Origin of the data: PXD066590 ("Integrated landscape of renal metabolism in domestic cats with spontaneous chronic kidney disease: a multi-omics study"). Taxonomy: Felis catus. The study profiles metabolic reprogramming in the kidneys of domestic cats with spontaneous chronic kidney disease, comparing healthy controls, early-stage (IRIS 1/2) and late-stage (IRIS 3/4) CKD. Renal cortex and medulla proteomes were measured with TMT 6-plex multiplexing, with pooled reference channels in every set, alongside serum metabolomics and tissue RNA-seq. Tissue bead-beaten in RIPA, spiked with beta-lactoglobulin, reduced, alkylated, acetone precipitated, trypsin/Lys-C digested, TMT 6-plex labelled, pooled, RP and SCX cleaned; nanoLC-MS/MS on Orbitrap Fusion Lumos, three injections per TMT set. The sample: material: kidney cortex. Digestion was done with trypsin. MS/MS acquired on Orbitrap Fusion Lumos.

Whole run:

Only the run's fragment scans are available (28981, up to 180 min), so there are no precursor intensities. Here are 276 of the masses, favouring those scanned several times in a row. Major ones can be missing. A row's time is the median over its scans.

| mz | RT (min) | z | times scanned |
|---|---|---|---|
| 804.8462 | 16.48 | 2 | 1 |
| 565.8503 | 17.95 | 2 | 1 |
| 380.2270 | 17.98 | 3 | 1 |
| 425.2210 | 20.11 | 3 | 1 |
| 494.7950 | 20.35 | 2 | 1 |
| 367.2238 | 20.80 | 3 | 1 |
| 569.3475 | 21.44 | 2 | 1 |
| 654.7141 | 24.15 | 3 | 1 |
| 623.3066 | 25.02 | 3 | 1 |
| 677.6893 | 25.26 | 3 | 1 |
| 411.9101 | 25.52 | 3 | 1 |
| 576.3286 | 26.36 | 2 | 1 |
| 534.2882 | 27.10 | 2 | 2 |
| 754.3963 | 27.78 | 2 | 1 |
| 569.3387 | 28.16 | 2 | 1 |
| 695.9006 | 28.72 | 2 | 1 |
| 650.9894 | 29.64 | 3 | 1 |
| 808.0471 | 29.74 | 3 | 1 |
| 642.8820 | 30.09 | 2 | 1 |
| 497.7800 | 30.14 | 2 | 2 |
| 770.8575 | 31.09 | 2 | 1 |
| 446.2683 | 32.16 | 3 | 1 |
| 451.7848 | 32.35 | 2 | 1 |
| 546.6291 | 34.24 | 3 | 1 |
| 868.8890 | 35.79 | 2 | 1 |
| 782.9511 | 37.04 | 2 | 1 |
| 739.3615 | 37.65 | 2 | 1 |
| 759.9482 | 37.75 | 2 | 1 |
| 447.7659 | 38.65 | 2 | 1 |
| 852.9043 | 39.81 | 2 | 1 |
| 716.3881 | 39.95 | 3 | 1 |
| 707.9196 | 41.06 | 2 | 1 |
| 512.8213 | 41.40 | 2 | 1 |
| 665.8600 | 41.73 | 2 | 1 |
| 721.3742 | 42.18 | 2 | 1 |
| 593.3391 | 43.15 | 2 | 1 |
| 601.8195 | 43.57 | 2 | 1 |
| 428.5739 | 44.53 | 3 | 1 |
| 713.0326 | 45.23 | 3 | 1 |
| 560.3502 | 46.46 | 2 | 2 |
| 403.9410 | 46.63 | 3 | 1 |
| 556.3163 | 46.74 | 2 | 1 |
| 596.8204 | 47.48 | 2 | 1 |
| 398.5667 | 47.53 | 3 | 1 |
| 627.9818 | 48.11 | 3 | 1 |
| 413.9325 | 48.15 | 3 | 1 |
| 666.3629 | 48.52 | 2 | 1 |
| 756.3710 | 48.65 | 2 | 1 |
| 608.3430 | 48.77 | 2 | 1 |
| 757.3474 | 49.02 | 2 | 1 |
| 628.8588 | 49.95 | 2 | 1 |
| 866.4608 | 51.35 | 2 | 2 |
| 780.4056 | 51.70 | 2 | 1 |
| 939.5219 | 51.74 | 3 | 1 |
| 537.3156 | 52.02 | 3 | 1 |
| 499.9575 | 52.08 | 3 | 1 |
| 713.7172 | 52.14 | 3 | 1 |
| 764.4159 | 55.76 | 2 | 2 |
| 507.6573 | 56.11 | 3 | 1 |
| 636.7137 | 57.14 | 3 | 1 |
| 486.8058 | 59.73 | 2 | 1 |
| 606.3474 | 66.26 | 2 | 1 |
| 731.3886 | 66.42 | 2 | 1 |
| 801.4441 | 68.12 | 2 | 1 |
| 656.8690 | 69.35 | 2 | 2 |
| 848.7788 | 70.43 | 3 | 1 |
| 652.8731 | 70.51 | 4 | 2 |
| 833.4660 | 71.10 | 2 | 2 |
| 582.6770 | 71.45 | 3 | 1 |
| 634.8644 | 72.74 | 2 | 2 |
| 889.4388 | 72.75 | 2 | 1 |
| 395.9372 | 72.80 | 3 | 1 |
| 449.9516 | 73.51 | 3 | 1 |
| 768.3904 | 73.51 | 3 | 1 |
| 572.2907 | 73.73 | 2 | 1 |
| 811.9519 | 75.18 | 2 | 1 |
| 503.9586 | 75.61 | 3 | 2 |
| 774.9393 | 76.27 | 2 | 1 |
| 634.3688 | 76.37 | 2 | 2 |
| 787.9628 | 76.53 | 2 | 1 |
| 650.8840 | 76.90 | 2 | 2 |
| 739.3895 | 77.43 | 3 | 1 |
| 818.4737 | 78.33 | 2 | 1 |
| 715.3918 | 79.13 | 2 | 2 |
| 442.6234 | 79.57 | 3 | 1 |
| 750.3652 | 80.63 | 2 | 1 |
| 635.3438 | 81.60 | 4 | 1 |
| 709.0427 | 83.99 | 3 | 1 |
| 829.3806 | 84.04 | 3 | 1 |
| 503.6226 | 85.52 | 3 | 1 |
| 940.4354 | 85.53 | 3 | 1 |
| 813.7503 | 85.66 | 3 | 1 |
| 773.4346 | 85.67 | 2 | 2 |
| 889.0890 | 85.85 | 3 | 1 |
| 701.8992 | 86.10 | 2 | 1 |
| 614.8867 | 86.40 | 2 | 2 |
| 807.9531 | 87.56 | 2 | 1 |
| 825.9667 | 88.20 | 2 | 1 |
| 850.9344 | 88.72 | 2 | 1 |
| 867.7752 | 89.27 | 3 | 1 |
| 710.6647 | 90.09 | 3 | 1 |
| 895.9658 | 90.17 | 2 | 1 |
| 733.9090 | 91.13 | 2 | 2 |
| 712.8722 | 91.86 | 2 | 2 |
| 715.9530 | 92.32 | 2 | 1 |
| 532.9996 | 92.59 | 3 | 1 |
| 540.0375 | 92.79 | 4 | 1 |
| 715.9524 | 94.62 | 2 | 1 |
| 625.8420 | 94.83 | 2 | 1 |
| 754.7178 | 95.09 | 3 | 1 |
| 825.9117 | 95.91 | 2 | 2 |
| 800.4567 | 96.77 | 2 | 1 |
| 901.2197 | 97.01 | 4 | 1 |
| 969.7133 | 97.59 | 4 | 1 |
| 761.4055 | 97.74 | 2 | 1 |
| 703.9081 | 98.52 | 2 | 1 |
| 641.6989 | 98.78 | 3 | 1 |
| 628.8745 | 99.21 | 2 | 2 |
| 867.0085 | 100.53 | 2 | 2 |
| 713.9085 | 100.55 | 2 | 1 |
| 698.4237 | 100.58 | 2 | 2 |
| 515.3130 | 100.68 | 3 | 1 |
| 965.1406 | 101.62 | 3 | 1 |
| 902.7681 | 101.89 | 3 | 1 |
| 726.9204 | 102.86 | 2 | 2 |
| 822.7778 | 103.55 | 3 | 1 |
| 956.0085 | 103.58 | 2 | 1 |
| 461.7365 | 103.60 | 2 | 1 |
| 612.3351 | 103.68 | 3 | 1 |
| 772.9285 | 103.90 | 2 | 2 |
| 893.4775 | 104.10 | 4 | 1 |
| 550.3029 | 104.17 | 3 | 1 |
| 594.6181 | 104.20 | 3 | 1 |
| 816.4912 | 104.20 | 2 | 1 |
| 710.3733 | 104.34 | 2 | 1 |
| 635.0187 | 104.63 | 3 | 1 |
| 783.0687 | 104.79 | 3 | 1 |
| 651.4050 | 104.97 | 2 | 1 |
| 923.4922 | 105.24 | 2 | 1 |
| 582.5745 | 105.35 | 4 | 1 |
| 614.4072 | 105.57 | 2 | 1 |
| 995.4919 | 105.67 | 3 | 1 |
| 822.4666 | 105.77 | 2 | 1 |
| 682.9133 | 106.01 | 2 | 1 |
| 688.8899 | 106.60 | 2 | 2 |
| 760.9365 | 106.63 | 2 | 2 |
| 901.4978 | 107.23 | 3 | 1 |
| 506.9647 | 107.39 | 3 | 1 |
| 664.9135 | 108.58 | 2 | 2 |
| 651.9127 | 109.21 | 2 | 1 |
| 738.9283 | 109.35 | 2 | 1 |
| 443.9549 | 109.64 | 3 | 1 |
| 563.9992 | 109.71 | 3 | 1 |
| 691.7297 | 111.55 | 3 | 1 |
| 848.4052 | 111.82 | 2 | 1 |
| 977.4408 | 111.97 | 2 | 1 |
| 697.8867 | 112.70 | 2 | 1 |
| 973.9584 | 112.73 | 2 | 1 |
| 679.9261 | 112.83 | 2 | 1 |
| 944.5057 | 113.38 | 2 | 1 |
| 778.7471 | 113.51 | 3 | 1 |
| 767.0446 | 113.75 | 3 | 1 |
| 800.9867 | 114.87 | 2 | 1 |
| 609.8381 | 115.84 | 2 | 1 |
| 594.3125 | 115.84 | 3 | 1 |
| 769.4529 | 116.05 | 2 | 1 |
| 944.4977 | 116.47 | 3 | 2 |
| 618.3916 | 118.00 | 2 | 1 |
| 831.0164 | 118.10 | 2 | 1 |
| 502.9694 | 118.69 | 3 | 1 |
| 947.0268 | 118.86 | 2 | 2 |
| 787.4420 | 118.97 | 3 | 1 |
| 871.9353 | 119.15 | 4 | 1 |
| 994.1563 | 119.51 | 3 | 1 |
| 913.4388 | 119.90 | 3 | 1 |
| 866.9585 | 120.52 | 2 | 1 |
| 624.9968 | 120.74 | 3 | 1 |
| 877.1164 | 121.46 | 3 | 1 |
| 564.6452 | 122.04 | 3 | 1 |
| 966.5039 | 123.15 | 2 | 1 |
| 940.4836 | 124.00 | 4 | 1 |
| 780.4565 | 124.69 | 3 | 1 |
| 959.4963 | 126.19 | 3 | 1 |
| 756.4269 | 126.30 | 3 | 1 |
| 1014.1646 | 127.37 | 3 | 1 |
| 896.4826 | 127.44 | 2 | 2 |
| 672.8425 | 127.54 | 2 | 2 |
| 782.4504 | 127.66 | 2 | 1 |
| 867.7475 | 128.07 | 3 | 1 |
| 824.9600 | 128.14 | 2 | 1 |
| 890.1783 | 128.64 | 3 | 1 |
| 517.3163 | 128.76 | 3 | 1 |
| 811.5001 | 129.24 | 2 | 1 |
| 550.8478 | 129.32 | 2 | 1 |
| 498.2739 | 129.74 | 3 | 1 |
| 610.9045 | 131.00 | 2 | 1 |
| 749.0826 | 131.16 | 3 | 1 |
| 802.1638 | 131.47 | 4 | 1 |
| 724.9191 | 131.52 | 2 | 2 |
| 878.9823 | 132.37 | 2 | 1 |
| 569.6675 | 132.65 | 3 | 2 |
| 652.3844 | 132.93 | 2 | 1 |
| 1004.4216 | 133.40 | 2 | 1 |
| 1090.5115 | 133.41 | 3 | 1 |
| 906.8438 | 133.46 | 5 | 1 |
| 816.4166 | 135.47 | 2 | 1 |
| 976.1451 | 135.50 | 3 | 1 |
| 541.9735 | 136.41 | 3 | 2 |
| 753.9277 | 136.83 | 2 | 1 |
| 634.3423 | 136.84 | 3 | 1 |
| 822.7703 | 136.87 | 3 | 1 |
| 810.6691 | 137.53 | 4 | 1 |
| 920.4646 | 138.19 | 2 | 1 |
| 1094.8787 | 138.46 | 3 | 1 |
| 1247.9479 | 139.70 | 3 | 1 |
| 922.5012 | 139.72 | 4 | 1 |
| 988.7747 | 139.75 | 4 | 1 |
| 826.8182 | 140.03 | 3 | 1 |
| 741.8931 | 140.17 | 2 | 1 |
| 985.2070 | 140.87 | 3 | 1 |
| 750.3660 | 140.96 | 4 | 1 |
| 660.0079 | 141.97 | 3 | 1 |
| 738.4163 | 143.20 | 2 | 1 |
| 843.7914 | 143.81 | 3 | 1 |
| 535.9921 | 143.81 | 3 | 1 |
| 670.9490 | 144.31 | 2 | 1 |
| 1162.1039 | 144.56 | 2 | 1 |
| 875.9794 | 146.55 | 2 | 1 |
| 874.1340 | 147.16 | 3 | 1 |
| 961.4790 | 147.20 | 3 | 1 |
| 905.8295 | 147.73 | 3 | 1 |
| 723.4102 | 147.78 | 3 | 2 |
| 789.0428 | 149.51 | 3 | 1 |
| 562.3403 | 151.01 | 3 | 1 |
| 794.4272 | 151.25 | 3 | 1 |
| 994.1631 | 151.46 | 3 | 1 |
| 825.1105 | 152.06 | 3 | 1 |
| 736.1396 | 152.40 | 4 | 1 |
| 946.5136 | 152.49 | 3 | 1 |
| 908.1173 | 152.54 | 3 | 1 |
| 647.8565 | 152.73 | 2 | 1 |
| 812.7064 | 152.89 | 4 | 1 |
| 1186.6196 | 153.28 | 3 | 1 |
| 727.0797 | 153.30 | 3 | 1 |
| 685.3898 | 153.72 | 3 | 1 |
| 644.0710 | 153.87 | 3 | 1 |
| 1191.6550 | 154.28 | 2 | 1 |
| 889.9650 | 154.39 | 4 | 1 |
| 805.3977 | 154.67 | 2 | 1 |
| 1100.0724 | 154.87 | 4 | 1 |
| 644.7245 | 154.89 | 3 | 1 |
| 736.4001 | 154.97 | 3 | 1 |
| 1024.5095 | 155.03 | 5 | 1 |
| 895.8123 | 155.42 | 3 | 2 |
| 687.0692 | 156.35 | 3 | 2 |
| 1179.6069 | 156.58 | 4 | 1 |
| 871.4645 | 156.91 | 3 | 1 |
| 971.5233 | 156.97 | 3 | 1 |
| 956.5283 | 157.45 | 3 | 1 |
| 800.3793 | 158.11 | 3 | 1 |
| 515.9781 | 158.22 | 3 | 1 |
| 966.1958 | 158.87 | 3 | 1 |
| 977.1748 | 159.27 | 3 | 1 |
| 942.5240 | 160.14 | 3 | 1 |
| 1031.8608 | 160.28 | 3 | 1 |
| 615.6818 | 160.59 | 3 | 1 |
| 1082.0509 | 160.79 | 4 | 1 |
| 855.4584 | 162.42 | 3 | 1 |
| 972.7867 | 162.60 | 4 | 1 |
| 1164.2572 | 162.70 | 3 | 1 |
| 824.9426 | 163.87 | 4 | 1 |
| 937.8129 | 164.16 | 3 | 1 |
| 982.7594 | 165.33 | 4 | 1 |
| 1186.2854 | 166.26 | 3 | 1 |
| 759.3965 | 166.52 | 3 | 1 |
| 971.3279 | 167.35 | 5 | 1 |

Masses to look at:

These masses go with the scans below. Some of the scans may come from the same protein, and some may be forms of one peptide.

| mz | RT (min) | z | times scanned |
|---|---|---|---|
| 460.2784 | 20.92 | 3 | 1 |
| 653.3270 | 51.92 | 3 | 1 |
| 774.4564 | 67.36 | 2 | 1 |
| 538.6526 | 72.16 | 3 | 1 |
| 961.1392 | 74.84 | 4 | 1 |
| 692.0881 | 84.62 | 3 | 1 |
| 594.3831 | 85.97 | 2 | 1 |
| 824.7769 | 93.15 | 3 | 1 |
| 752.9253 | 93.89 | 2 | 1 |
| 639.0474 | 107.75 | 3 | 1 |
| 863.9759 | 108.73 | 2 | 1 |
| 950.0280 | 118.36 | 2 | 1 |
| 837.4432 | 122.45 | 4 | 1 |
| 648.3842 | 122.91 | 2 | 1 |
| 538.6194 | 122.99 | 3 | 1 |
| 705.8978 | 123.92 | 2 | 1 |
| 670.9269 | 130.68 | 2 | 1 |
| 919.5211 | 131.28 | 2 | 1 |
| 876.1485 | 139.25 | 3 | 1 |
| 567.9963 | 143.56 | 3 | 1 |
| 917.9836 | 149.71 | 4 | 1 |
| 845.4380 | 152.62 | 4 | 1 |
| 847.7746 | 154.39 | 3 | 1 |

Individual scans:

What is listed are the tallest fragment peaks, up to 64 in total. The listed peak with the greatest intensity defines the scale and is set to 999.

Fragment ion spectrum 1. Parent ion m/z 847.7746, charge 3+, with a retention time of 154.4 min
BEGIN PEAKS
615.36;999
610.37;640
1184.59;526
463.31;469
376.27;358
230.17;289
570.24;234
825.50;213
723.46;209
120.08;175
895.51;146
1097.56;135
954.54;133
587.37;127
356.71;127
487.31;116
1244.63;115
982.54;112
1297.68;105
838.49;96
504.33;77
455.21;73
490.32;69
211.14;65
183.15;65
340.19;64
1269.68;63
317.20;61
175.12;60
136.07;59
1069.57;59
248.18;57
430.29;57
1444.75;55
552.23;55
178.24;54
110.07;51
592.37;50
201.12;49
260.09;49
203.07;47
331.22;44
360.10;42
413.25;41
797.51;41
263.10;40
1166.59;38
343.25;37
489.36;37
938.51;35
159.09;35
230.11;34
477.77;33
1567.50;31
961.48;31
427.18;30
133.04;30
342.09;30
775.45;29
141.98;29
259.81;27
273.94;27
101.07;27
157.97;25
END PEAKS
Explained peaks: 376.27 = y_1 +K(tmt); 463.31 = y_2 +S; 610.37 = y_3 +F; 723.46 = y_4 +I; 838.49 = y_5 +D; 895.51 = y_6 +G; 982.54 = y_7 +S; 1097.56 = y_8 +D; 1244.63 = y_9 +F; 317.20 = b_1 +(tmt)-S; 430.29 = b_2 +L; 487.31 = b_3 +G; 615.36 = b_4 +Q; 825.50 = b_6 +PL; 954.54 = b_7 +E; 1069.57 = b_8 +D; 1184.59 = b_9 +D; 1297.68 = b_10 +I; 1444.75 = b_11 +F; 592.37 = y_3-H2O; 1166.59 = b_9-H2O; 587.37 = a_4; 797.51 = a_6; 1269.68 = a_10; 183.15 = internal-PL-CO; 203.07 = internal-DS; 211.14 = internal-PL; 260.09 = internal-DSG; 263.10 = internal-FD; 340.19 = internal-PLE; 342.09 = internal-EDD-H2O; 360.10 = internal-EDD; 455.21 = internal-PLED; 570.24 = internal-PLEDD; 101.07 = imm(Q); 120.08 = imm(F); 230.17 = intact tag
Top candidate: (tmt)-SLGQPLEDDIFDSGDIFSK(tmt)
Certainty: 99%

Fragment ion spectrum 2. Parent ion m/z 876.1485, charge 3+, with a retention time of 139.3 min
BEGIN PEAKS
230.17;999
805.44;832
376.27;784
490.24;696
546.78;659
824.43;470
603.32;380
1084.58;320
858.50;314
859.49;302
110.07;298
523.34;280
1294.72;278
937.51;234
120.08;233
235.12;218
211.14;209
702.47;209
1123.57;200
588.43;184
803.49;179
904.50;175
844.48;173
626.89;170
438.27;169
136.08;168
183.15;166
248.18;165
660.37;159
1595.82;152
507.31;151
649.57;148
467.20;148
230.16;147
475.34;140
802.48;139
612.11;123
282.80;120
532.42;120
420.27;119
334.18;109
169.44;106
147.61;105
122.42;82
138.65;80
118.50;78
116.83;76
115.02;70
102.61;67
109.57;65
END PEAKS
Explained peaks: 376.27 = y_1 +K(tmt); 805.44 = y_5; 904.50 = y_6 +V; 438.27 = b_2 +(tmt)-AH; 490.24 = b_7++; 546.78 = b_8++ +I; 603.32 = b_9++ +L; 937.51 = y_14-H2O++; 110.07 = imm(H); 136.08 = imm(Y); 230.17 = intact tag
Top candidate: (tmt)-AHPAEDEILIQYLVPATC(cam)K(tmt)
Certainty: 90%

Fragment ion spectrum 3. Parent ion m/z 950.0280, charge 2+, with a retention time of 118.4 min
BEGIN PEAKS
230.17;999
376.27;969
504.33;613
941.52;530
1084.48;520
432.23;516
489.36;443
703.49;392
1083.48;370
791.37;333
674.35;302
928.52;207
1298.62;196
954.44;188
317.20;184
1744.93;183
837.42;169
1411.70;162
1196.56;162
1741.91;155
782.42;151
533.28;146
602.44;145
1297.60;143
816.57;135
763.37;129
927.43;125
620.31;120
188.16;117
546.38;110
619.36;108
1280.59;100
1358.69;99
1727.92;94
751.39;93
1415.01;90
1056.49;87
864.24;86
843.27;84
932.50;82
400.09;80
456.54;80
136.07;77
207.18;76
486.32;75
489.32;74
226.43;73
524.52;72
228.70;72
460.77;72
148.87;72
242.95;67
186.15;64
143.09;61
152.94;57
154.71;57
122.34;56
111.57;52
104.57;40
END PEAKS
Explained peaks: 376.27 = y_1 +K(tmt); 489.36 = y_2 +L; 602.44 = y_3 +L; 703.49 = y_4 +T; 816.57 = y_5 +I; 317.20 = b_1 +(tmt)-S; 432.23 = b_2 +D; 533.28 = b_3 +T; 620.31 = b_4 +S; 791.37 = b_6 +GN; 954.44 = b_7 +Y; 1083.48 = b_8 +E; 1196.56 = b_9 +I; 1280.59 = b_10-NH3; 136.07 = imm(Y); 230.17 = intact tag
Top candidate: (tmt)-SDTSGNYEITLLK(tmt)
Certainty: 99%

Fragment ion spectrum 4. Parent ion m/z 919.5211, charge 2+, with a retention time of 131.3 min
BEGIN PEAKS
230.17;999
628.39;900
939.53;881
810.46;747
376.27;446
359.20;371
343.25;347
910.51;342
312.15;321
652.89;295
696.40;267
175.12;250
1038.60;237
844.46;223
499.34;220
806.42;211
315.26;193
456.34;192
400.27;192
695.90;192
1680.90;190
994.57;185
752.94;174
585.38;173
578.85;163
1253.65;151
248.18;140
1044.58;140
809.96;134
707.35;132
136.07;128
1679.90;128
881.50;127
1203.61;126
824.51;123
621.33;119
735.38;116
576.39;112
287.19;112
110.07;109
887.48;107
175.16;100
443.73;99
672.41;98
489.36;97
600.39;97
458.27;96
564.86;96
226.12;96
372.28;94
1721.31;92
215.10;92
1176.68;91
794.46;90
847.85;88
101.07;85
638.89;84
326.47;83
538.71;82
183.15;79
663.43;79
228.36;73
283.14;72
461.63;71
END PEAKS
Explained peaks: 376.27 = y_1 +K(tmt); 489.36 = y_2 +I; 576.39 = y_3 +S; 663.43 = y_4 +S; 794.46 = y_5 +M; 881.50 = y_6 +S; 994.57 = y_7 +L; 1253.65 = y_10 +SGD; 343.25 = b_1 +(tmt)-L; 456.34 = b_2 +L; 585.38 = b_3 +E; 672.41 = b_4 +S; 844.46 = b_6 +GD; 1044.58 = b_8 +LS; 939.53 = b_7-H2O; 315.26 = a_1; 910.51 = prec-H2O++; 230.17 = intact tag
Top candidate: (tmt)-LLESGDLSMSSIK(tmt)
Certainty: 99%

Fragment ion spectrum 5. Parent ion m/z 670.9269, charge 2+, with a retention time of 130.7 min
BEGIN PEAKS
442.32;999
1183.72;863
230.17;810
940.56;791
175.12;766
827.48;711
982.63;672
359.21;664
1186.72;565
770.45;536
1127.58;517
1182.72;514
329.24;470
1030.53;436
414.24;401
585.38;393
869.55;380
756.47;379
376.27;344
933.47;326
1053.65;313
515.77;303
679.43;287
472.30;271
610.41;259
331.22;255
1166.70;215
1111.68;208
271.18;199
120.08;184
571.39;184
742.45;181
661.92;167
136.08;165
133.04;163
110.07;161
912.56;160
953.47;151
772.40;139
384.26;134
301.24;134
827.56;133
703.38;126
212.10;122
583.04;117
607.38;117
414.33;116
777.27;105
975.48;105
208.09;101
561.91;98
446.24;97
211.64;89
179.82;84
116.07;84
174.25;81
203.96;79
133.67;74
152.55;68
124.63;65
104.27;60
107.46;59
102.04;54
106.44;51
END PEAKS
Explained peaks: 175.12 = y_1 +R; 571.39 = y_5; 756.47 = y_7 +GQ; 869.55 = y_8 +L; 982.63 = y_9 +L; 359.21 = b_1 +(tmt)-E; 472.30 = b_2 +L; 585.38 = b_3 +L; 827.48 = b_6 +GQG; 940.56 = b_7 +L; 1053.65 = b_8 +L; 271.18 = y_2-NH3; 384.26 = y_3-NH3; 331.22 = a_1; 912.56 = a_7; 661.92 = prec-H2O++; 230.17 = intact tag
Top candidate: (tmt)-ELLGQGLLLR
Certainty: 99%

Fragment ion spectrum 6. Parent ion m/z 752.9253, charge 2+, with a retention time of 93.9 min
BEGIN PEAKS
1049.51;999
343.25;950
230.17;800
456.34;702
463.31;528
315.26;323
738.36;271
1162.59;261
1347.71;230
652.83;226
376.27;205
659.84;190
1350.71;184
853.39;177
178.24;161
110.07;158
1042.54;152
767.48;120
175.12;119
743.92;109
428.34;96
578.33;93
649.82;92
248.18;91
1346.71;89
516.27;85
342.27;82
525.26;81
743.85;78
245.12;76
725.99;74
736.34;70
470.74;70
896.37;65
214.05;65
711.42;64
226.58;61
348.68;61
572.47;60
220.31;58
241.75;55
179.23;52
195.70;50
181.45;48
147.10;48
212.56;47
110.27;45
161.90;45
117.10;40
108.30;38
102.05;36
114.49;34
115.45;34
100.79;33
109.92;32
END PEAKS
Explained peaks: 376.27 = y_1 +K(tmt); 463.31 = y_2 +S; 578.33 = y_3 +D; 738.36 = y_4 +C(cam); 853.39 = y_5 +D; 1049.51 = y_7 +PV; 525.26 = y_7++; 1162.59 = y_8 +L; 343.25 = b_1 +(tmt)-L; 456.34 = b_2 +L; 767.48 = b_5 +PVD; 1042.54 = b_7 +C(cam)D; 315.26 = a_1; 428.34 = a_2; 743.92 = prec-H2O++; 230.17 = intact tag
Top candidate: (tmt)-LLPVDC(cam)DSK(tmt)
Certainty: 99%

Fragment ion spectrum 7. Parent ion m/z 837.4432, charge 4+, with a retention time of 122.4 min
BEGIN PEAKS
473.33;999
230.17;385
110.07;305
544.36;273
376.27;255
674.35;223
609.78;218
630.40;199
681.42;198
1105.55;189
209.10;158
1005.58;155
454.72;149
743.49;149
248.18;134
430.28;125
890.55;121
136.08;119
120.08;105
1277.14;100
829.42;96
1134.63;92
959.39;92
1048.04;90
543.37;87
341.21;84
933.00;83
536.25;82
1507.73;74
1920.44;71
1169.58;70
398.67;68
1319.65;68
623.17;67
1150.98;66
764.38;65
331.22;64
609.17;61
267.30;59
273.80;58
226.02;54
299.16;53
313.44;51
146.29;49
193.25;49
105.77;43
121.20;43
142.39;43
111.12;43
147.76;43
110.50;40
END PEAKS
Explained peaks: 376.27 = y_1 +K(tmt); 473.33 = y_2 +P; 544.36 = y_3 +A; 681.42 = y_4 +H; 341.21 = y_4++; 331.22 = b_1 +(tmt)-T; 430.28 = b_2 +V; 543.37 = b_3 +L; 630.40 = b_4 +S; 743.49 = b_5 +L; 890.55 = b_6 +F; 1005.58 = b_7 +D; 1134.63 = b_8 +E; 1507.73 = b_11 +EED; 933.00 = b_12++ +K(tmt); 1048.04 = b_14++ +TE; 1105.55 = b_15++ +D; 1169.58 = b_16++ +Q; 1277.14 = b_18++ +NT; 209.10 = internal-HA; 110.07 = imm(H); 120.08 = imm(F); 230.17 = intact tag
Top candidate: (tmt)-TVLSLFDEEEDK(tmt)TEDQNTIHAPK(tmt)
Certainty: 99%

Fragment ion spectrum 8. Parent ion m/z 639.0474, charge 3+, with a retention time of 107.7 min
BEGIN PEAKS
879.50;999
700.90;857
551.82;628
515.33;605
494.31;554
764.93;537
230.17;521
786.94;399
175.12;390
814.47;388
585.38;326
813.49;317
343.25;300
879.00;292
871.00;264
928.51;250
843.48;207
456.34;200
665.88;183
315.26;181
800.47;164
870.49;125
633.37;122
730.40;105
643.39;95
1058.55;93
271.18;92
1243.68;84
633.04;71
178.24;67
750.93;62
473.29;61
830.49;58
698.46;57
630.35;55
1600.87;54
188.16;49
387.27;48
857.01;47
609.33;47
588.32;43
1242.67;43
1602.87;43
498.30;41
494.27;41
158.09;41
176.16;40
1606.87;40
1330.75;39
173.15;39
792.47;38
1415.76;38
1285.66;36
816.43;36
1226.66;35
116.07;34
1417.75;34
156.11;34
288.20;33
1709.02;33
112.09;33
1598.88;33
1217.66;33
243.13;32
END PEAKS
Explained peaks: 175.12 = y_1 +R; 288.20 = y_2 +I; 387.27 = y_3 +V; 515.33 = y_4 +Q; 630.35 = y_5 +D; 494.31 = y_6++ +K(tmt); 551.82 = y_7++ +D; 1217.66 = y_8 +D; 609.33 = y_8++; 1330.75 = y_9 +L; 665.88 = y_9++; 730.40 = y_10++ +E; 786.94 = y_11++ +I; 343.25 = b_1 +(tmt)-I; 456.34 = b_2 +I; 585.38 = b_3 +E; 698.46 = b_4 +L; 813.49 = b_5 +D; 928.51 = b_6 +D; 643.39 = b_7++ +K(tmt); 700.90 = b_8++ +D; 764.93 = b_9++ +Q; 814.47 = b_10++ +V; 871.00 = b_11++ +I; 158.09 = y_1-NH3; 271.18 = y_2-NH3; 498.30 = y_4-NH3; 315.26 = a_1; 633.04 = prec-H2O+++; 633.37 = prec-NH3+++; 243.13 = internal-IE; 473.29 = internal-DK(tmt); 588.32 = internal-DDK(tmt); 112.09 = imm(R-NH3); 230.17 = intact tag
Top candidate: (tmt)-IIELDDK(tmt)DQVIR
Certainty: 99%

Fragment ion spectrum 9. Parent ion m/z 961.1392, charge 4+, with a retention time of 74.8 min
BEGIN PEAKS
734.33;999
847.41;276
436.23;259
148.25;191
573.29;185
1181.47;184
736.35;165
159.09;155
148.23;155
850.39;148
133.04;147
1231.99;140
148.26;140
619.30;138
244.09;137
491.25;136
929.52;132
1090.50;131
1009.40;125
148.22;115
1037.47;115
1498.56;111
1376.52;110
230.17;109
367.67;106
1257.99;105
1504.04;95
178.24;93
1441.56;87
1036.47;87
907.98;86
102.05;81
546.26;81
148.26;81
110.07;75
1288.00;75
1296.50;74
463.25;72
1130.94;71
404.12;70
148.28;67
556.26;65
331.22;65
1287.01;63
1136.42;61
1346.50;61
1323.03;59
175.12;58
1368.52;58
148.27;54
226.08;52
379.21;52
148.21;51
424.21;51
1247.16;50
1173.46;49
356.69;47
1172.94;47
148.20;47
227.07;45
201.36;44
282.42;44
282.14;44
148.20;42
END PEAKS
Explained peaks: 175.12 = y_1 +R; 379.21 = y_3 +GF; 436.23 = y_4 +G; 573.29 = y_5 +H; 736.35 = y_6 +Y; 850.39 = y_7 +N; 1036.47 = y_8 +W; 1130.94 = y_17++; 1181.47 = y_18++ +T; 1231.99 = y_19++ +T; 1296.50 = y_20++ +E; 1376.52 = y_21++ +C(cam); 331.22 = b_1 +(tmt)-T; 491.25 = b_2 +C(cam); 619.30 = b_3 +Q; 734.33 = b_4 +D; 847.41 = b_5 +I; 1090.50 = b_7 +NE; 1257.99 = b_18++; 556.26 = y_5-NH3; 1172.94 = y_18-NH3++; 1288.00 = y_20-NH3++; 463.25 = a_2; 244.09 = internal-QD; 404.12 = internal-C(cam)QD; 102.05 = imm(E); 110.07 = imm(H); 133.04 = imm(C(cam)); 159.09 = imm(W); 230.17 = intact tag
Top candidate: (tmt)-TC(cam)QDINEC(cam)ETTN(deam)EC(cam)REDEMC(cam)WNYHGGFR
Certainty: 75%
Close rivals: (tmt)-TC(cam)QDINEC(cam)ETTNEC(cam)R(cit)EDEMC(cam)WNYHGGFR [10%]

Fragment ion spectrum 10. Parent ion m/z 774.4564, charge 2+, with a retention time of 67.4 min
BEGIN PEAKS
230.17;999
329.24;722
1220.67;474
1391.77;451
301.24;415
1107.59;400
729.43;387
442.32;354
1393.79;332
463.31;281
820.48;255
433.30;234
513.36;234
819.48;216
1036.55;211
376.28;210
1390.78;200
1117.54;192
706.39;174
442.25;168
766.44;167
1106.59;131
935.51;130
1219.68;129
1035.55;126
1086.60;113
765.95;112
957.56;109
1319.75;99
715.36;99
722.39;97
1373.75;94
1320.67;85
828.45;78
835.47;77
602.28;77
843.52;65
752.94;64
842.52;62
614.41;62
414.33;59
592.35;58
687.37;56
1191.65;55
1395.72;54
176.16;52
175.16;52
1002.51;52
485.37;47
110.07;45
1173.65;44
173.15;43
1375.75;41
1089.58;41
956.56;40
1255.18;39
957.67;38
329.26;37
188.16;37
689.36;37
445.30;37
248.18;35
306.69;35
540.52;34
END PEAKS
Explained peaks: 376.28 = y_1 +K(tmt); 463.31 = y_2 +S; 592.35 = y_3 +E; 706.39 = y_4 +N; 819.48 = y_5 +I; 1035.55 = y_7 +TD; 1106.59 = y_8 +A; 1219.68 = y_9 +I; 329.24 = b_1 +(tmt)-V; 442.32 = b_2 +I; 513.36 = b_3 +A; 614.41 = b_4 +T; 729.43 = b_5 +D; 842.52 = b_6 +I; 956.56 = b_7 +N; 445.30 = y_2-H2O; 301.24 = a_1; 414.33 = a_2; 485.37 = a_3; 765.95 = prec-NH3++; 230.17 = intact tag; 766.44 = prec-NH3++ 13C; 843.52 = b_6 13C
Top candidate: (tmt)-VIATDINESK(tmt)
Certainty: 99%

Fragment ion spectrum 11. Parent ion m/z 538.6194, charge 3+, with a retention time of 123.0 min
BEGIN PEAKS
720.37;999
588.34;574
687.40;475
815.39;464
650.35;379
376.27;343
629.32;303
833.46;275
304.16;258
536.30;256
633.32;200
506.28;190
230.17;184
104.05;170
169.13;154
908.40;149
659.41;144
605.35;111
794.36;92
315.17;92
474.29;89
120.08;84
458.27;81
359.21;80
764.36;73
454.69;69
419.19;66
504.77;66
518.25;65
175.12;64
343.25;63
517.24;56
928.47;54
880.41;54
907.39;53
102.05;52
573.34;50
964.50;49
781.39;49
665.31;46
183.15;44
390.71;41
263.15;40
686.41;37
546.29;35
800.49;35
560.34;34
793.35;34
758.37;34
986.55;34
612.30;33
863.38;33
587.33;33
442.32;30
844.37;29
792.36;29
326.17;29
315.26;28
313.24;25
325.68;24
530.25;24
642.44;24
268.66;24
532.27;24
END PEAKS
Explained peaks: 376.27 = y_1 +K(tmt); 536.30 = y_2 +C(cam); 268.66 = y_2++; 650.35 = y_3 +N; 325.68 = y_3++; 781.39 = y_4 +M; 359.21 = b_1 +(tmt)-E; 506.28 = b_2 +F; 605.35 = b_3 +V; 720.37 = b_4 +D; 833.46 = b_5 +L; 964.50 = b_6 +M; 633.32 = y_3-NH3; 764.36 = y_4-NH3; 587.33 = b_3-H2O; 102.05 = imm(E); 104.05 = imm(M); 120.08 = imm(F); 230.17 = intact tag
Top candidate: (tmt)-EFVDLMNC(cam)K(tmt)
Certainty: 99%

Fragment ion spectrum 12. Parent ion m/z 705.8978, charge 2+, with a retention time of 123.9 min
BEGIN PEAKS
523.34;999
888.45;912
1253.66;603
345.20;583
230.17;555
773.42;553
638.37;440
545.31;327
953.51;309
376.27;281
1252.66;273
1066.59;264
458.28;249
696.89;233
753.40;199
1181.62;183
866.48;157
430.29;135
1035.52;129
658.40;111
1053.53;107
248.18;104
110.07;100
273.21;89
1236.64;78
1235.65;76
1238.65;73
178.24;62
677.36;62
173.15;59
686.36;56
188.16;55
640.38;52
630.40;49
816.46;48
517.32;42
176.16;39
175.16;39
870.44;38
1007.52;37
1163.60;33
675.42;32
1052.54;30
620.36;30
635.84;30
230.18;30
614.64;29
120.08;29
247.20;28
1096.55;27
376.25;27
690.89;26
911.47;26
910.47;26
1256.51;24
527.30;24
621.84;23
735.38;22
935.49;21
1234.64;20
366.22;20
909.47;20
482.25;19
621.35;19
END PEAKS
Explained peaks: 376.27 = y_1 +K(tmt); 523.34 = y_2 +F; 638.37 = y_3 +D; 753.40 = y_4 +D; 866.48 = y_5 +L; 953.51 = y_6 +S; 1066.59 = y_7 +L; 345.20 = b_1 +(tmt)-D; 458.28 = b_2 +L; 545.31 = b_3 +S; 658.40 = b_4 +L; 773.42 = b_5 +D; 888.45 = b_6 +D; 1035.52 = b_7 +F; 620.36 = y_3-H2O; 621.35 = y_3-NH3; 735.38 = y_4-H2O; 527.30 = b_3-H2O; 640.38 = b_4-H2O; 870.44 = b_6-H2O; 430.29 = a_2; 517.32 = a_3; 630.40 = a_4; 1007.52 = a_7; 696.89 = prec-H2O++; 120.08 = imm(F); 230.17 = intact tag
Top candidate: (tmt)-DLSLDDFK(tmt)
Certainty: 99%

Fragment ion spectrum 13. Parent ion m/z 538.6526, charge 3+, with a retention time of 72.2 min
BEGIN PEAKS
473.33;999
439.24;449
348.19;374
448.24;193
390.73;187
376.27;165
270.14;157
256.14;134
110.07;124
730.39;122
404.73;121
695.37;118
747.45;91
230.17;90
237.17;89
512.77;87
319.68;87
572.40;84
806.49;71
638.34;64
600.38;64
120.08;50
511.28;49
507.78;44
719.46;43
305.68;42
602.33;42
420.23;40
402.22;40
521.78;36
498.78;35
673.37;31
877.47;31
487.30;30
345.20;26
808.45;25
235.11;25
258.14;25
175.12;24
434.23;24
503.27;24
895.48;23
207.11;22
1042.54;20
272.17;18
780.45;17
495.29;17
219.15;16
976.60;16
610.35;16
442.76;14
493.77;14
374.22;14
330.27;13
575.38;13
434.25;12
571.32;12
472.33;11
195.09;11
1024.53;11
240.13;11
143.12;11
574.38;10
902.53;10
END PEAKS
Explained peaks: nothing assigned
Top candidate: no confident match

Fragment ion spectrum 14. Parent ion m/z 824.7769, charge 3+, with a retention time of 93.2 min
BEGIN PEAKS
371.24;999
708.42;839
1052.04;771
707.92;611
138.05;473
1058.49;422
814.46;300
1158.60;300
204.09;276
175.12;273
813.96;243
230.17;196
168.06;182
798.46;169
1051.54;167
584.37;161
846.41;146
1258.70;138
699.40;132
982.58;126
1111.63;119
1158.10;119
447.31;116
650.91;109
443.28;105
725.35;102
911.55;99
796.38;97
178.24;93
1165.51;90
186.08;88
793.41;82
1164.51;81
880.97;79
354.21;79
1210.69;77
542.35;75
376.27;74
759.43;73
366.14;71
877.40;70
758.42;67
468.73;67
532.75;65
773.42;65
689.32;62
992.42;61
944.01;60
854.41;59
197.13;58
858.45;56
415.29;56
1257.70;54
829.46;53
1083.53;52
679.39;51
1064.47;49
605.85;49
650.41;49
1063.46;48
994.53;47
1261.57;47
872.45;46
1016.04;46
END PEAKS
Explained peaks: 175.12 = y_1 +R; 371.24 = y_3 +PV; 846.41 = y_7; 1058.49 = y_9 +PD; 443.28 = b_3 +(tmt)-GGV; 542.35 = b_4 +V; 758.42 = b_6 +SE; 829.46 = b_7 +A; 650.41 = b_9++ +LK(tmt); 707.92 = b_10++ +D; 813.96 = b_12++ +PD; 1051.54 = b_16++; 354.21 = y_3-NH3; 699.40 = b_10-NH3++; 415.29 = a_3; 230.17 = intact tag; 708.42 = b_10++ 13C; 814.46 = b_12++ 13C
Top candidate: (tmt)-GGVVSEALK(tmt)DPDVC(cam)TDPVR
Certainty: 99%

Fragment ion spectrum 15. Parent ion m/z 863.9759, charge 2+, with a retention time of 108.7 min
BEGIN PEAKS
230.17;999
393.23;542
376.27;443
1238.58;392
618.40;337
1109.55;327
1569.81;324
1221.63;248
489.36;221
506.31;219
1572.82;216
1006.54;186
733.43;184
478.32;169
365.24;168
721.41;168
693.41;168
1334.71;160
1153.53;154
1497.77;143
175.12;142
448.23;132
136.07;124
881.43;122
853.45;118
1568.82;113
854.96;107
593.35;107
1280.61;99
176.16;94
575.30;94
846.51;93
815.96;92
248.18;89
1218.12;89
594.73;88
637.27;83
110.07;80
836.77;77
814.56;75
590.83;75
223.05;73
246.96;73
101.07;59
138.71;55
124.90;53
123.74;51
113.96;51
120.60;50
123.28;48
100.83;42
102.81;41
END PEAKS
Explained peaks: 376.27 = y_1 +K(tmt); 489.36 = y_2 +I; 618.40 = y_3 +E; 733.43 = y_4 +D; 846.51 = y_5 +I; 1006.54 = y_6 +C(cam); 1221.63 = y_8 +SQ; 1334.71 = y_9 +I; 393.23 = b_1 +(tmt)-Y; 506.31 = b_2 +I; 593.35 = b_3 +S; 721.41 = b_4 +Q; 881.43 = b_5 +C(cam); 1109.55 = b_7 +ID; 1238.58 = b_8 +E; 365.24 = a_1; 478.32 = a_2; 693.41 = a_4; 853.45 = a_5; 854.96 = prec-H2O++; 101.07 = imm(Q); 136.07 = imm(Y); 230.17 = intact tag
Top candidate: (tmt)-YISQC(cam)IDEIK(tmt)
Certainty: 99%

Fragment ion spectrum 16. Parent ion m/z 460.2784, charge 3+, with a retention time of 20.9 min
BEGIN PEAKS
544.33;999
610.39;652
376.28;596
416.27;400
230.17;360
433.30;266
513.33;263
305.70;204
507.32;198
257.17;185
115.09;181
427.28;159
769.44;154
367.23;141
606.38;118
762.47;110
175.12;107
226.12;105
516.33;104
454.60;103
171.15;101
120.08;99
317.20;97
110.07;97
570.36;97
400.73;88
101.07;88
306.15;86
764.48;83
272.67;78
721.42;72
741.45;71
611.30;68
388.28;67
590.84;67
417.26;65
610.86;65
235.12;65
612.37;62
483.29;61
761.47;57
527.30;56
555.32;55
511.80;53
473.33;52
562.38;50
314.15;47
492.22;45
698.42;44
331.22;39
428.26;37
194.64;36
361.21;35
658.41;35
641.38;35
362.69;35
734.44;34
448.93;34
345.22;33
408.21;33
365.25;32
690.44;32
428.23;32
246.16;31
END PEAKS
Explained peaks: 376.28 = y_1 +K(tmt); 513.33 = y_2 +H; 257.17 = y_2++; 610.39 = y_3 +P; 305.70 = y_3++; 317.20 = b_1 +(tmt)-S; 416.27 = b_2 +V; 544.33 = b_3 +Q; 641.38 = b_4 +P; 769.44 = b_5 +Q; 721.42 = y_4-NH3; 361.21 = y_4-NH3++; 527.30 = b_3-NH3; 388.28 = a_2; 516.33 = a_3; 741.45 = a_5; 454.60 = prec-NH3+++; 226.12 = internal-QP; 235.12 = internal-PH; 101.07 = imm(Q); 110.07 = imm(H); 230.17 = intact tag
Top candidate: (tmt)-SVQPQPHK(tmt)
Certainty: 99%

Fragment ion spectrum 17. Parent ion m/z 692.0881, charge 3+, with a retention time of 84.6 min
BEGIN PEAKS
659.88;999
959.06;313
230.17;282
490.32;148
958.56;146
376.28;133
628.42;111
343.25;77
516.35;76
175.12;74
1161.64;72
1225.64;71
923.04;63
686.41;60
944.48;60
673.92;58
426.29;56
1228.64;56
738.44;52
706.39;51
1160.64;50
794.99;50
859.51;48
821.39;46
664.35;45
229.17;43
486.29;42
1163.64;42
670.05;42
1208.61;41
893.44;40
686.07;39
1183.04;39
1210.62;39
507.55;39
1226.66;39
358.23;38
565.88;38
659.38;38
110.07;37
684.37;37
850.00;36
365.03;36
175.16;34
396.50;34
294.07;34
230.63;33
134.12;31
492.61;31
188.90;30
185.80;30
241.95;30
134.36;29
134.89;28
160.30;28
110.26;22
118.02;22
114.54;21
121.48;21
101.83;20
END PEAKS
Explained peaks: 376.28 = y_1 +K(tmt); 516.35 = y_5++; 565.88 = y_6++ +V; 673.92 = y_8++ +SE; 738.44 = y_9++ +E; 794.99 = y_10++ +I; 358.23 = b_1 +(tmt)-Q; 486.29 = b_2 +Q; 944.48 = b_6; 1228.64 = b_9 +VAN; 850.00 = b_11++ +LK(tmt); 1210.62 = b_9-H2O; 686.07 = prec-H2O+++; 686.41 = prec-NH3+++; 230.17 = intact tag
Top candidate: (tmt)-QQIESEVANLK(tmt)K(tmt)
Certainty: 99%

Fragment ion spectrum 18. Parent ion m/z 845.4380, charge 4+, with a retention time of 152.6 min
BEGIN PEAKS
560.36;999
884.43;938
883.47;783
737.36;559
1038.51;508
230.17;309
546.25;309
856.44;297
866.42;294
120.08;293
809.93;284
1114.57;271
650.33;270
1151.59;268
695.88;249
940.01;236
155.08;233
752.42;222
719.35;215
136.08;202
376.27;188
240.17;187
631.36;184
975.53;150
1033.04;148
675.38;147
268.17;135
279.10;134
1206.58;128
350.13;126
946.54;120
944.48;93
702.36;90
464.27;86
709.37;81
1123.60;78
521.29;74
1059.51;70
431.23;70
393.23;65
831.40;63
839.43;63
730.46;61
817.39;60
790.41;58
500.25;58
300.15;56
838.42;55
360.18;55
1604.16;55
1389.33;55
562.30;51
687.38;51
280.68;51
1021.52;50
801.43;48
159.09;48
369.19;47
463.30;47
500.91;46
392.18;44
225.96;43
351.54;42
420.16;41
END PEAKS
Explained peaks: 376.27 = y_1 +K(tmt); 463.30 = y_2 +S; 560.36 = y_3 +P; 280.68 = y_3++; 675.38 = y_4 +D; 790.41 = y_5 +D; 631.36 = y_7++ +NK(tmt); 695.88 = y_8++ +E; 752.42 = y_9++ +I; 809.93 = y_10++ +D; 883.47 = y_11++ +F; 940.01 = y_12++ +L; 975.53 = y_13++ +A; 1033.04 = y_14++ +D; 1114.57 = y_15++ +Y; 393.23 = b_1 +(tmt)-Y; 464.27 = b_2 +A; 521.29 = b_3 +G; 650.33 = b_4 +E; 737.36 = b_5 +S; 884.43 = b_6 +F; 1038.51 = b_8 +PG; 1151.59 = b_9 +I; 801.43 = y_10-NH3++; 719.35 = b_5-H2O; 866.42 = b_6-H2O; 709.37 = a_5; 856.44 = a_6; 1123.60 = a_9; 155.08 = internal-PG; 268.17 = internal-PGI; 279.10 = internal-YD; 300.15 = internal-DAL; 350.13 = internal-YDA; 392.18 = internal-IYD; 431.23 = internal-PGIY; 546.25 = internal-PGIYD; 702.36 = internal-NK(tmt)DD; 120.08 = imm(F); 136.08 = imm(Y); 230.17 = intact tag
Top candidate: (tmt)-YAGESFPGIYDALFDIENK(tmt)DDPSK(tmt)
Certainty: 99%

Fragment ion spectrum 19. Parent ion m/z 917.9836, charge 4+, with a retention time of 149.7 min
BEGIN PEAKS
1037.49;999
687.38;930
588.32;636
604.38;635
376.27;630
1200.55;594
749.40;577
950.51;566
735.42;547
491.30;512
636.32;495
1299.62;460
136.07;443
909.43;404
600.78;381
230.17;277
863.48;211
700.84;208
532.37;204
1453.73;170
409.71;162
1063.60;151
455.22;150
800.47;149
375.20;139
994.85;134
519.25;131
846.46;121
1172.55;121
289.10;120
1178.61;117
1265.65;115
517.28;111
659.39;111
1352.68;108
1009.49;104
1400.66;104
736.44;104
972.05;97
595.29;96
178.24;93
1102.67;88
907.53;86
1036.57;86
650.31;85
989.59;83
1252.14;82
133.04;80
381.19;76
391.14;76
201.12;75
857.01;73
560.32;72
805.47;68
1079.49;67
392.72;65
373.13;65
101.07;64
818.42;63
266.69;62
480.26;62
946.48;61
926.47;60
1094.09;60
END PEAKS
Explained peaks: 532.37 = y_2 +K(tmt)R; 266.69 = y_2++; 805.47 = y_5 +SAD; 989.59 = y_7 +AL; 1102.67 = y_8 +L; 736.44 = y_11++ +QQI; 491.30 = y_11+++; 800.47 = y_12++ +Q; 857.01 = y_13++ +I; 907.53 = y_14++ +T; 972.05 = y_15++ +E; 1036.57 = y_16++ +E; 1094.09 = y_17++ +D; 1252.14 = y_20++ +DSN; 994.85 = y_24+++; 517.28 = b_3 +(tmt)-SEA; 588.32 = b_4 +A; 687.38 = b_5 +V; 863.48 = b_7-H2O; 560.32 = a_4; 659.39 = a_5; 381.19 = internal-PPW; 480.26 = internal-VPPW; 595.29 = internal-PPWVD; 101.07 = imm(Q); 230.17 = intact tag
Top candidate: (tmt)-SEAAVPPWVDSNDEETIQQQILALSADK(tmt)R
Certainty: 99%

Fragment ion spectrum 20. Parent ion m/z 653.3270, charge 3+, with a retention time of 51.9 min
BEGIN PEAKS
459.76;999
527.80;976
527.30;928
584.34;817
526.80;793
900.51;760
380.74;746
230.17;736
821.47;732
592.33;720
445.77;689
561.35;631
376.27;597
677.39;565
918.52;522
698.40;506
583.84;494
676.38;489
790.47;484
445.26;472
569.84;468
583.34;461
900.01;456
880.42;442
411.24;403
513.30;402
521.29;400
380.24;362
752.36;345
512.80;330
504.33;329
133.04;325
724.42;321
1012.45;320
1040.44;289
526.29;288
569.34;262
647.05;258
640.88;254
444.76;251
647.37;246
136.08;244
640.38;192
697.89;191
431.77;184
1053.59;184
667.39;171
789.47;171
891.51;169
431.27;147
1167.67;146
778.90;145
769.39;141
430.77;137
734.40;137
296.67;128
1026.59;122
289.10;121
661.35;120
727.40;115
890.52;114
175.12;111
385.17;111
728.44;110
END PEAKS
Explained peaks: 376.27 = y_1 +K(tmt); 504.33 = y_2 +Q; 667.39 = y_3 +Y; 724.42 = y_4 +G; 821.47 = y_5 +P; 411.24 = y_5++; 918.52 = y_6 +P; 459.76 = y_6++; 521.29 = b_3 +(tmt)-GSF; 592.33 = b_4 +A; 752.36 = b_5 +C(cam); 880.42 = b_6 +Q; 1040.44 = b_7 +C(cam); 1012.45 = a_7; 133.04 = imm(C(cam)); 136.08 = imm(Y); 230.17 = intact tag
Top candidate: (tmt)-GSFAC(cam)QC(cam)PPGYQK(tmt)
Certainty: 99%

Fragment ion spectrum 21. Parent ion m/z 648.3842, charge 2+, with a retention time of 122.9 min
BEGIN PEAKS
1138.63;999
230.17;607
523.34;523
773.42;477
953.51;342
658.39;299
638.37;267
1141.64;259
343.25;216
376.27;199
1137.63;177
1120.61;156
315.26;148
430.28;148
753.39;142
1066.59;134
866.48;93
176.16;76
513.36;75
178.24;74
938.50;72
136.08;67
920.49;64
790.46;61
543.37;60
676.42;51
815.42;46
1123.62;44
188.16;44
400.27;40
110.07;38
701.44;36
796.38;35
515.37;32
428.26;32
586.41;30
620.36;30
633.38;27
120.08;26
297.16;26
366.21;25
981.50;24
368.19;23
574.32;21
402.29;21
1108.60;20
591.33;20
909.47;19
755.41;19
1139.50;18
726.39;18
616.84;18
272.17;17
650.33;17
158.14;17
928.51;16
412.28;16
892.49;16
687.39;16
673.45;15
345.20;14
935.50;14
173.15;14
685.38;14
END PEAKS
Against scan 12, this peptide measures about 115.03 Da lighter. Shared peaks include that scan's y_1, y_2, y_3, y_4, y_5 and y_6. Shifted by that mass: that scan's b_2 to 343.25 (b_1 here), b_3 to 430.28 (b_2 here), b_4 to 543.37 (b_3 here), b_5 to 658.39 (b_4 here), b_6 to 773.42 (b_5 here).
Explained peaks: 376.27 = y_1 +K(tmt); 523.34 = y_2 +F; 638.37 = y_3 +D; 753.39 = y_4 +D; 866.48 = y_5 +L; 953.51 = y_6 +S; 343.25 = b_1 +(tmt)-L; 430.28 = b_2 +S; 543.37 = b_3 +L; 658.39 = b_4 +D; 773.42 = b_5 +D; 920.49 = b_6 +F; 620.36 = y_3-H2O; 368.19 = y_4-H2O++; 935.50 = y_6-H2O; 412.28 = b_2-H2O; 755.41 = b_5-H2O; 315.26 = a_1; 402.29 = a_2; 515.37 = a_3; 892.49 = a_6; 120.08 = imm(F); 230.17 = intact tag
Top candidate: (tmt)-LSLDDFK(tmt)
Certainty: 99%

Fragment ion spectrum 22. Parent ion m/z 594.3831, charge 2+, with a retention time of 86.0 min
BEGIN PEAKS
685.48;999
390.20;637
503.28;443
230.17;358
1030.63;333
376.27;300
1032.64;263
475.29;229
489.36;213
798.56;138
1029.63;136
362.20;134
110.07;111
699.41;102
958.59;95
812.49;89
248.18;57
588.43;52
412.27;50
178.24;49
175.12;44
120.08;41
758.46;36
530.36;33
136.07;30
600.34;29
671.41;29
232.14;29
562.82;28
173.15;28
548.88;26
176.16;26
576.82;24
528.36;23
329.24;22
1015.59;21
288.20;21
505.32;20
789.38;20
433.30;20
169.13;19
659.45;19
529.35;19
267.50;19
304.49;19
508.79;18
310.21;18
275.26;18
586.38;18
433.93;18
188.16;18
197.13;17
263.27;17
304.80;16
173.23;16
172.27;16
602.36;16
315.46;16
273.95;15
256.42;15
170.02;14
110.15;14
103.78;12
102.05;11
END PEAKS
Explained peaks: 376.27 = y_1 +K(tmt); 489.36 = y_2 +I; 588.43 = y_3 +V; 798.56 = y_5 +PL; 390.20 = b_3 +LFE; 600.34 = b_5 +PL; 699.41 = b_6 +V; 812.49 = b_7 +I; 362.20 = a_3; 671.41 = a_6; 310.21 = internal-PLV; 102.05 = imm(E); 120.08 = imm(F); 230.17 = intact tag
Top candidate: LFEPLVIK(tmt)
Certainty: 65%
Close rivals: LFELPVIK(tmt) [20%]

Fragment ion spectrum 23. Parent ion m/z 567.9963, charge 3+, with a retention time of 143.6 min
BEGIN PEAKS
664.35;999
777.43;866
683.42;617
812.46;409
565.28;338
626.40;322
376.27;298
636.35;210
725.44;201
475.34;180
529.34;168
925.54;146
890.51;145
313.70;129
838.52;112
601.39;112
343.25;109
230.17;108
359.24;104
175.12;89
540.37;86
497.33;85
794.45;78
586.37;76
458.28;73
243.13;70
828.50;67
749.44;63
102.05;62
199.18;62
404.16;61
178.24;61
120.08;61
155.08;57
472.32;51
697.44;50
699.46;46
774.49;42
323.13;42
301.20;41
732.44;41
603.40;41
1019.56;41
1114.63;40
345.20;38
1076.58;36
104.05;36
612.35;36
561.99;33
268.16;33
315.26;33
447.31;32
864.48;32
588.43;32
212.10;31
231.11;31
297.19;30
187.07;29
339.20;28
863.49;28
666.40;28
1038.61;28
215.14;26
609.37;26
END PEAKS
Explained peaks: 175.12 = y_1 +R; 359.24 = y_3 +AL; 472.32 = y_4 +I; 529.34 = y_5 +G; 626.40 = y_6 +P; 313.70 = y_6++; 683.42 = y_7 +G; 812.46 = y_8 +E; 925.54 = y_9 +L; 345.20 = b_1 +(tmt)-D; 565.28 = b_3 +YG; 664.35 = b_4 +V; 777.43 = b_5 +L; 890.51 = b_6 +L; 1019.56 = b_7 +E; 1076.58 = b_8 +G; 609.37 = y_6-NH3; 666.40 = y_7-NH3; 794.45 = y_8-H2O; 636.35 = a_4; 749.44 = a_5; 561.99 = prec-H2O+++; 155.08 = internal-GP; 187.07 = internal-EG; 212.10 = internal-GPG; 215.14 = internal-LE-CO; 243.13 = internal-LE; 268.16 = internal-PGI; 339.20 = internal-PGIA; 102.05 = imm(E); 230.17 = intact tag
Top candidate: (tmt)-DYGVLLEGPGIALR
Certainty: 99%

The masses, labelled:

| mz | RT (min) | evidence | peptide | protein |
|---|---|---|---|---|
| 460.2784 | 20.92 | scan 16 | (tmt)-SVQPQPHK(tmt) | LARP1 |
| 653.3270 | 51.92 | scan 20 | (tmt)-GSFAC(cam)QC(cam)PPGYQK(tmt) | EFEMP1 |
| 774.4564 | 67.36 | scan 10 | (tmt)-VIATDINESK(tmt) | BDH2 |
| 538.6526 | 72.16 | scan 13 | unknown | - |
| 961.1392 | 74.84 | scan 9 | (tmt)-TC(cam)QDINEC(cam)ETTN(deam)EC(cam)REDEMC(cam)WNYHGGFR (site uncertain) | EFEMP1 |
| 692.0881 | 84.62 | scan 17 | (tmt)-QQIESEVANLK(tmt)K(tmt) | COPS7A |
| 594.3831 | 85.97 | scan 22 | LFEPLVIK(tmt) (uncertain) | HTT, if the peptide is right |
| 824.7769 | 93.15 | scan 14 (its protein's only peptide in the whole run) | (tmt)-GGVVSEALK(tmt)DPDVC(cam)TDPVR | MRPL54 (rests on one peptide) |
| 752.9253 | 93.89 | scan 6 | (tmt)-LLPVDC(cam)DSK(tmt) | LEMD2 |
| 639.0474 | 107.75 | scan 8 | (tmt)-IIELDDK(tmt)DQVIR | BBOX1 |
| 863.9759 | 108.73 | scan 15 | (tmt)-YISQC(cam)IDEIK(tmt) | AP3D1 |
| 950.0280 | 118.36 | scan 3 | (tmt)-SDTSGNYEITLLK(tmt) | ANXA3 |
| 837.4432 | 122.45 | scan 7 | (tmt)-TVLSLFDEEEDK(tmt)TEDQNTIHAPK(tmt) | FAM21/CAPZIP domain-containing protein (A0ABI7WTT3) |
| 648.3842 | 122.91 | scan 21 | (tmt)-LSLDDFK(tmt) | PRDX3 |
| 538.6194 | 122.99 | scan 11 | (tmt)-EFVDLMNC(cam)K(tmt) | BBOX1 |
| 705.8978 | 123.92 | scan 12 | (tmt)-DLSLDDFK(tmt) | PRDX3 |
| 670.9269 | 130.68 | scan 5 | (tmt)-ELLGQGLLLR | Eukaryotic translation initiation factor 3 subunit C (A0ABI7ZZD1) |
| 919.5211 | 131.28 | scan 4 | (tmt)-LLESGDLSMSSIK(tmt) | AP3D1 |
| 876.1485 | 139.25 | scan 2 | (tmt)-AHPAEDEILIQYLVPATC(cam)K(tmt) | HTT |
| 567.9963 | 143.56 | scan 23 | (tmt)-DYGVLLEGPGIALR | PRDX3 |
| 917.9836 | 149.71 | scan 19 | (tmt)-SEAAVPPWVDSNDEETIQQQILALSADK(tmt)R | SYAP1 |
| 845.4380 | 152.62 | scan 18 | (tmt)-YAGESFPGIYDALFDIENK(tmt)DDPSK(tmt) | FOLH1 |
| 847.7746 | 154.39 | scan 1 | (tmt)-SLGQPLEDDIFDSGDIFSK(tmt) | FAM21/CAPZIP domain-containing protein (A0ABI7WTT3) |

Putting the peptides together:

- Scans 1 and 7: 2 peptides of FAM21/CAPZIP domain-containing protein (LOC101096765, A0ABI7WTT3). These scans cover residues 790-812 and 1111-1129 of its 1332 residues.
- Scans 4 and 15: 2 peptides of AP-3 complex subunit delta domain-containing protein (AP3D1, A0ABI8AS10). These scans cover residues 35-44 and 1124-1136 of its 1216 residues.
- Scans 8 and 11: 2 peptides of gamma-butyrobetaine dioxygenase (BBOX1, A0ABI7XT10). These scans cover residues 277-288 and 316-324 of its 387 residues.
- Scans 9 and 20: 2 peptides of EGF-like domain-containing protein (EFEMP1, A0ABI7VR07). These scans cover residues 206-218 and 342-369 of its 504 residues.
- Scans 12, 21 and 23: 3 peptides of Thioredoxin-dependent peroxide reductase, mitochondrial (PRDX3, A0ABI7WRS3). These scans cover residues 85-92 and 172-185 of its 257 residues.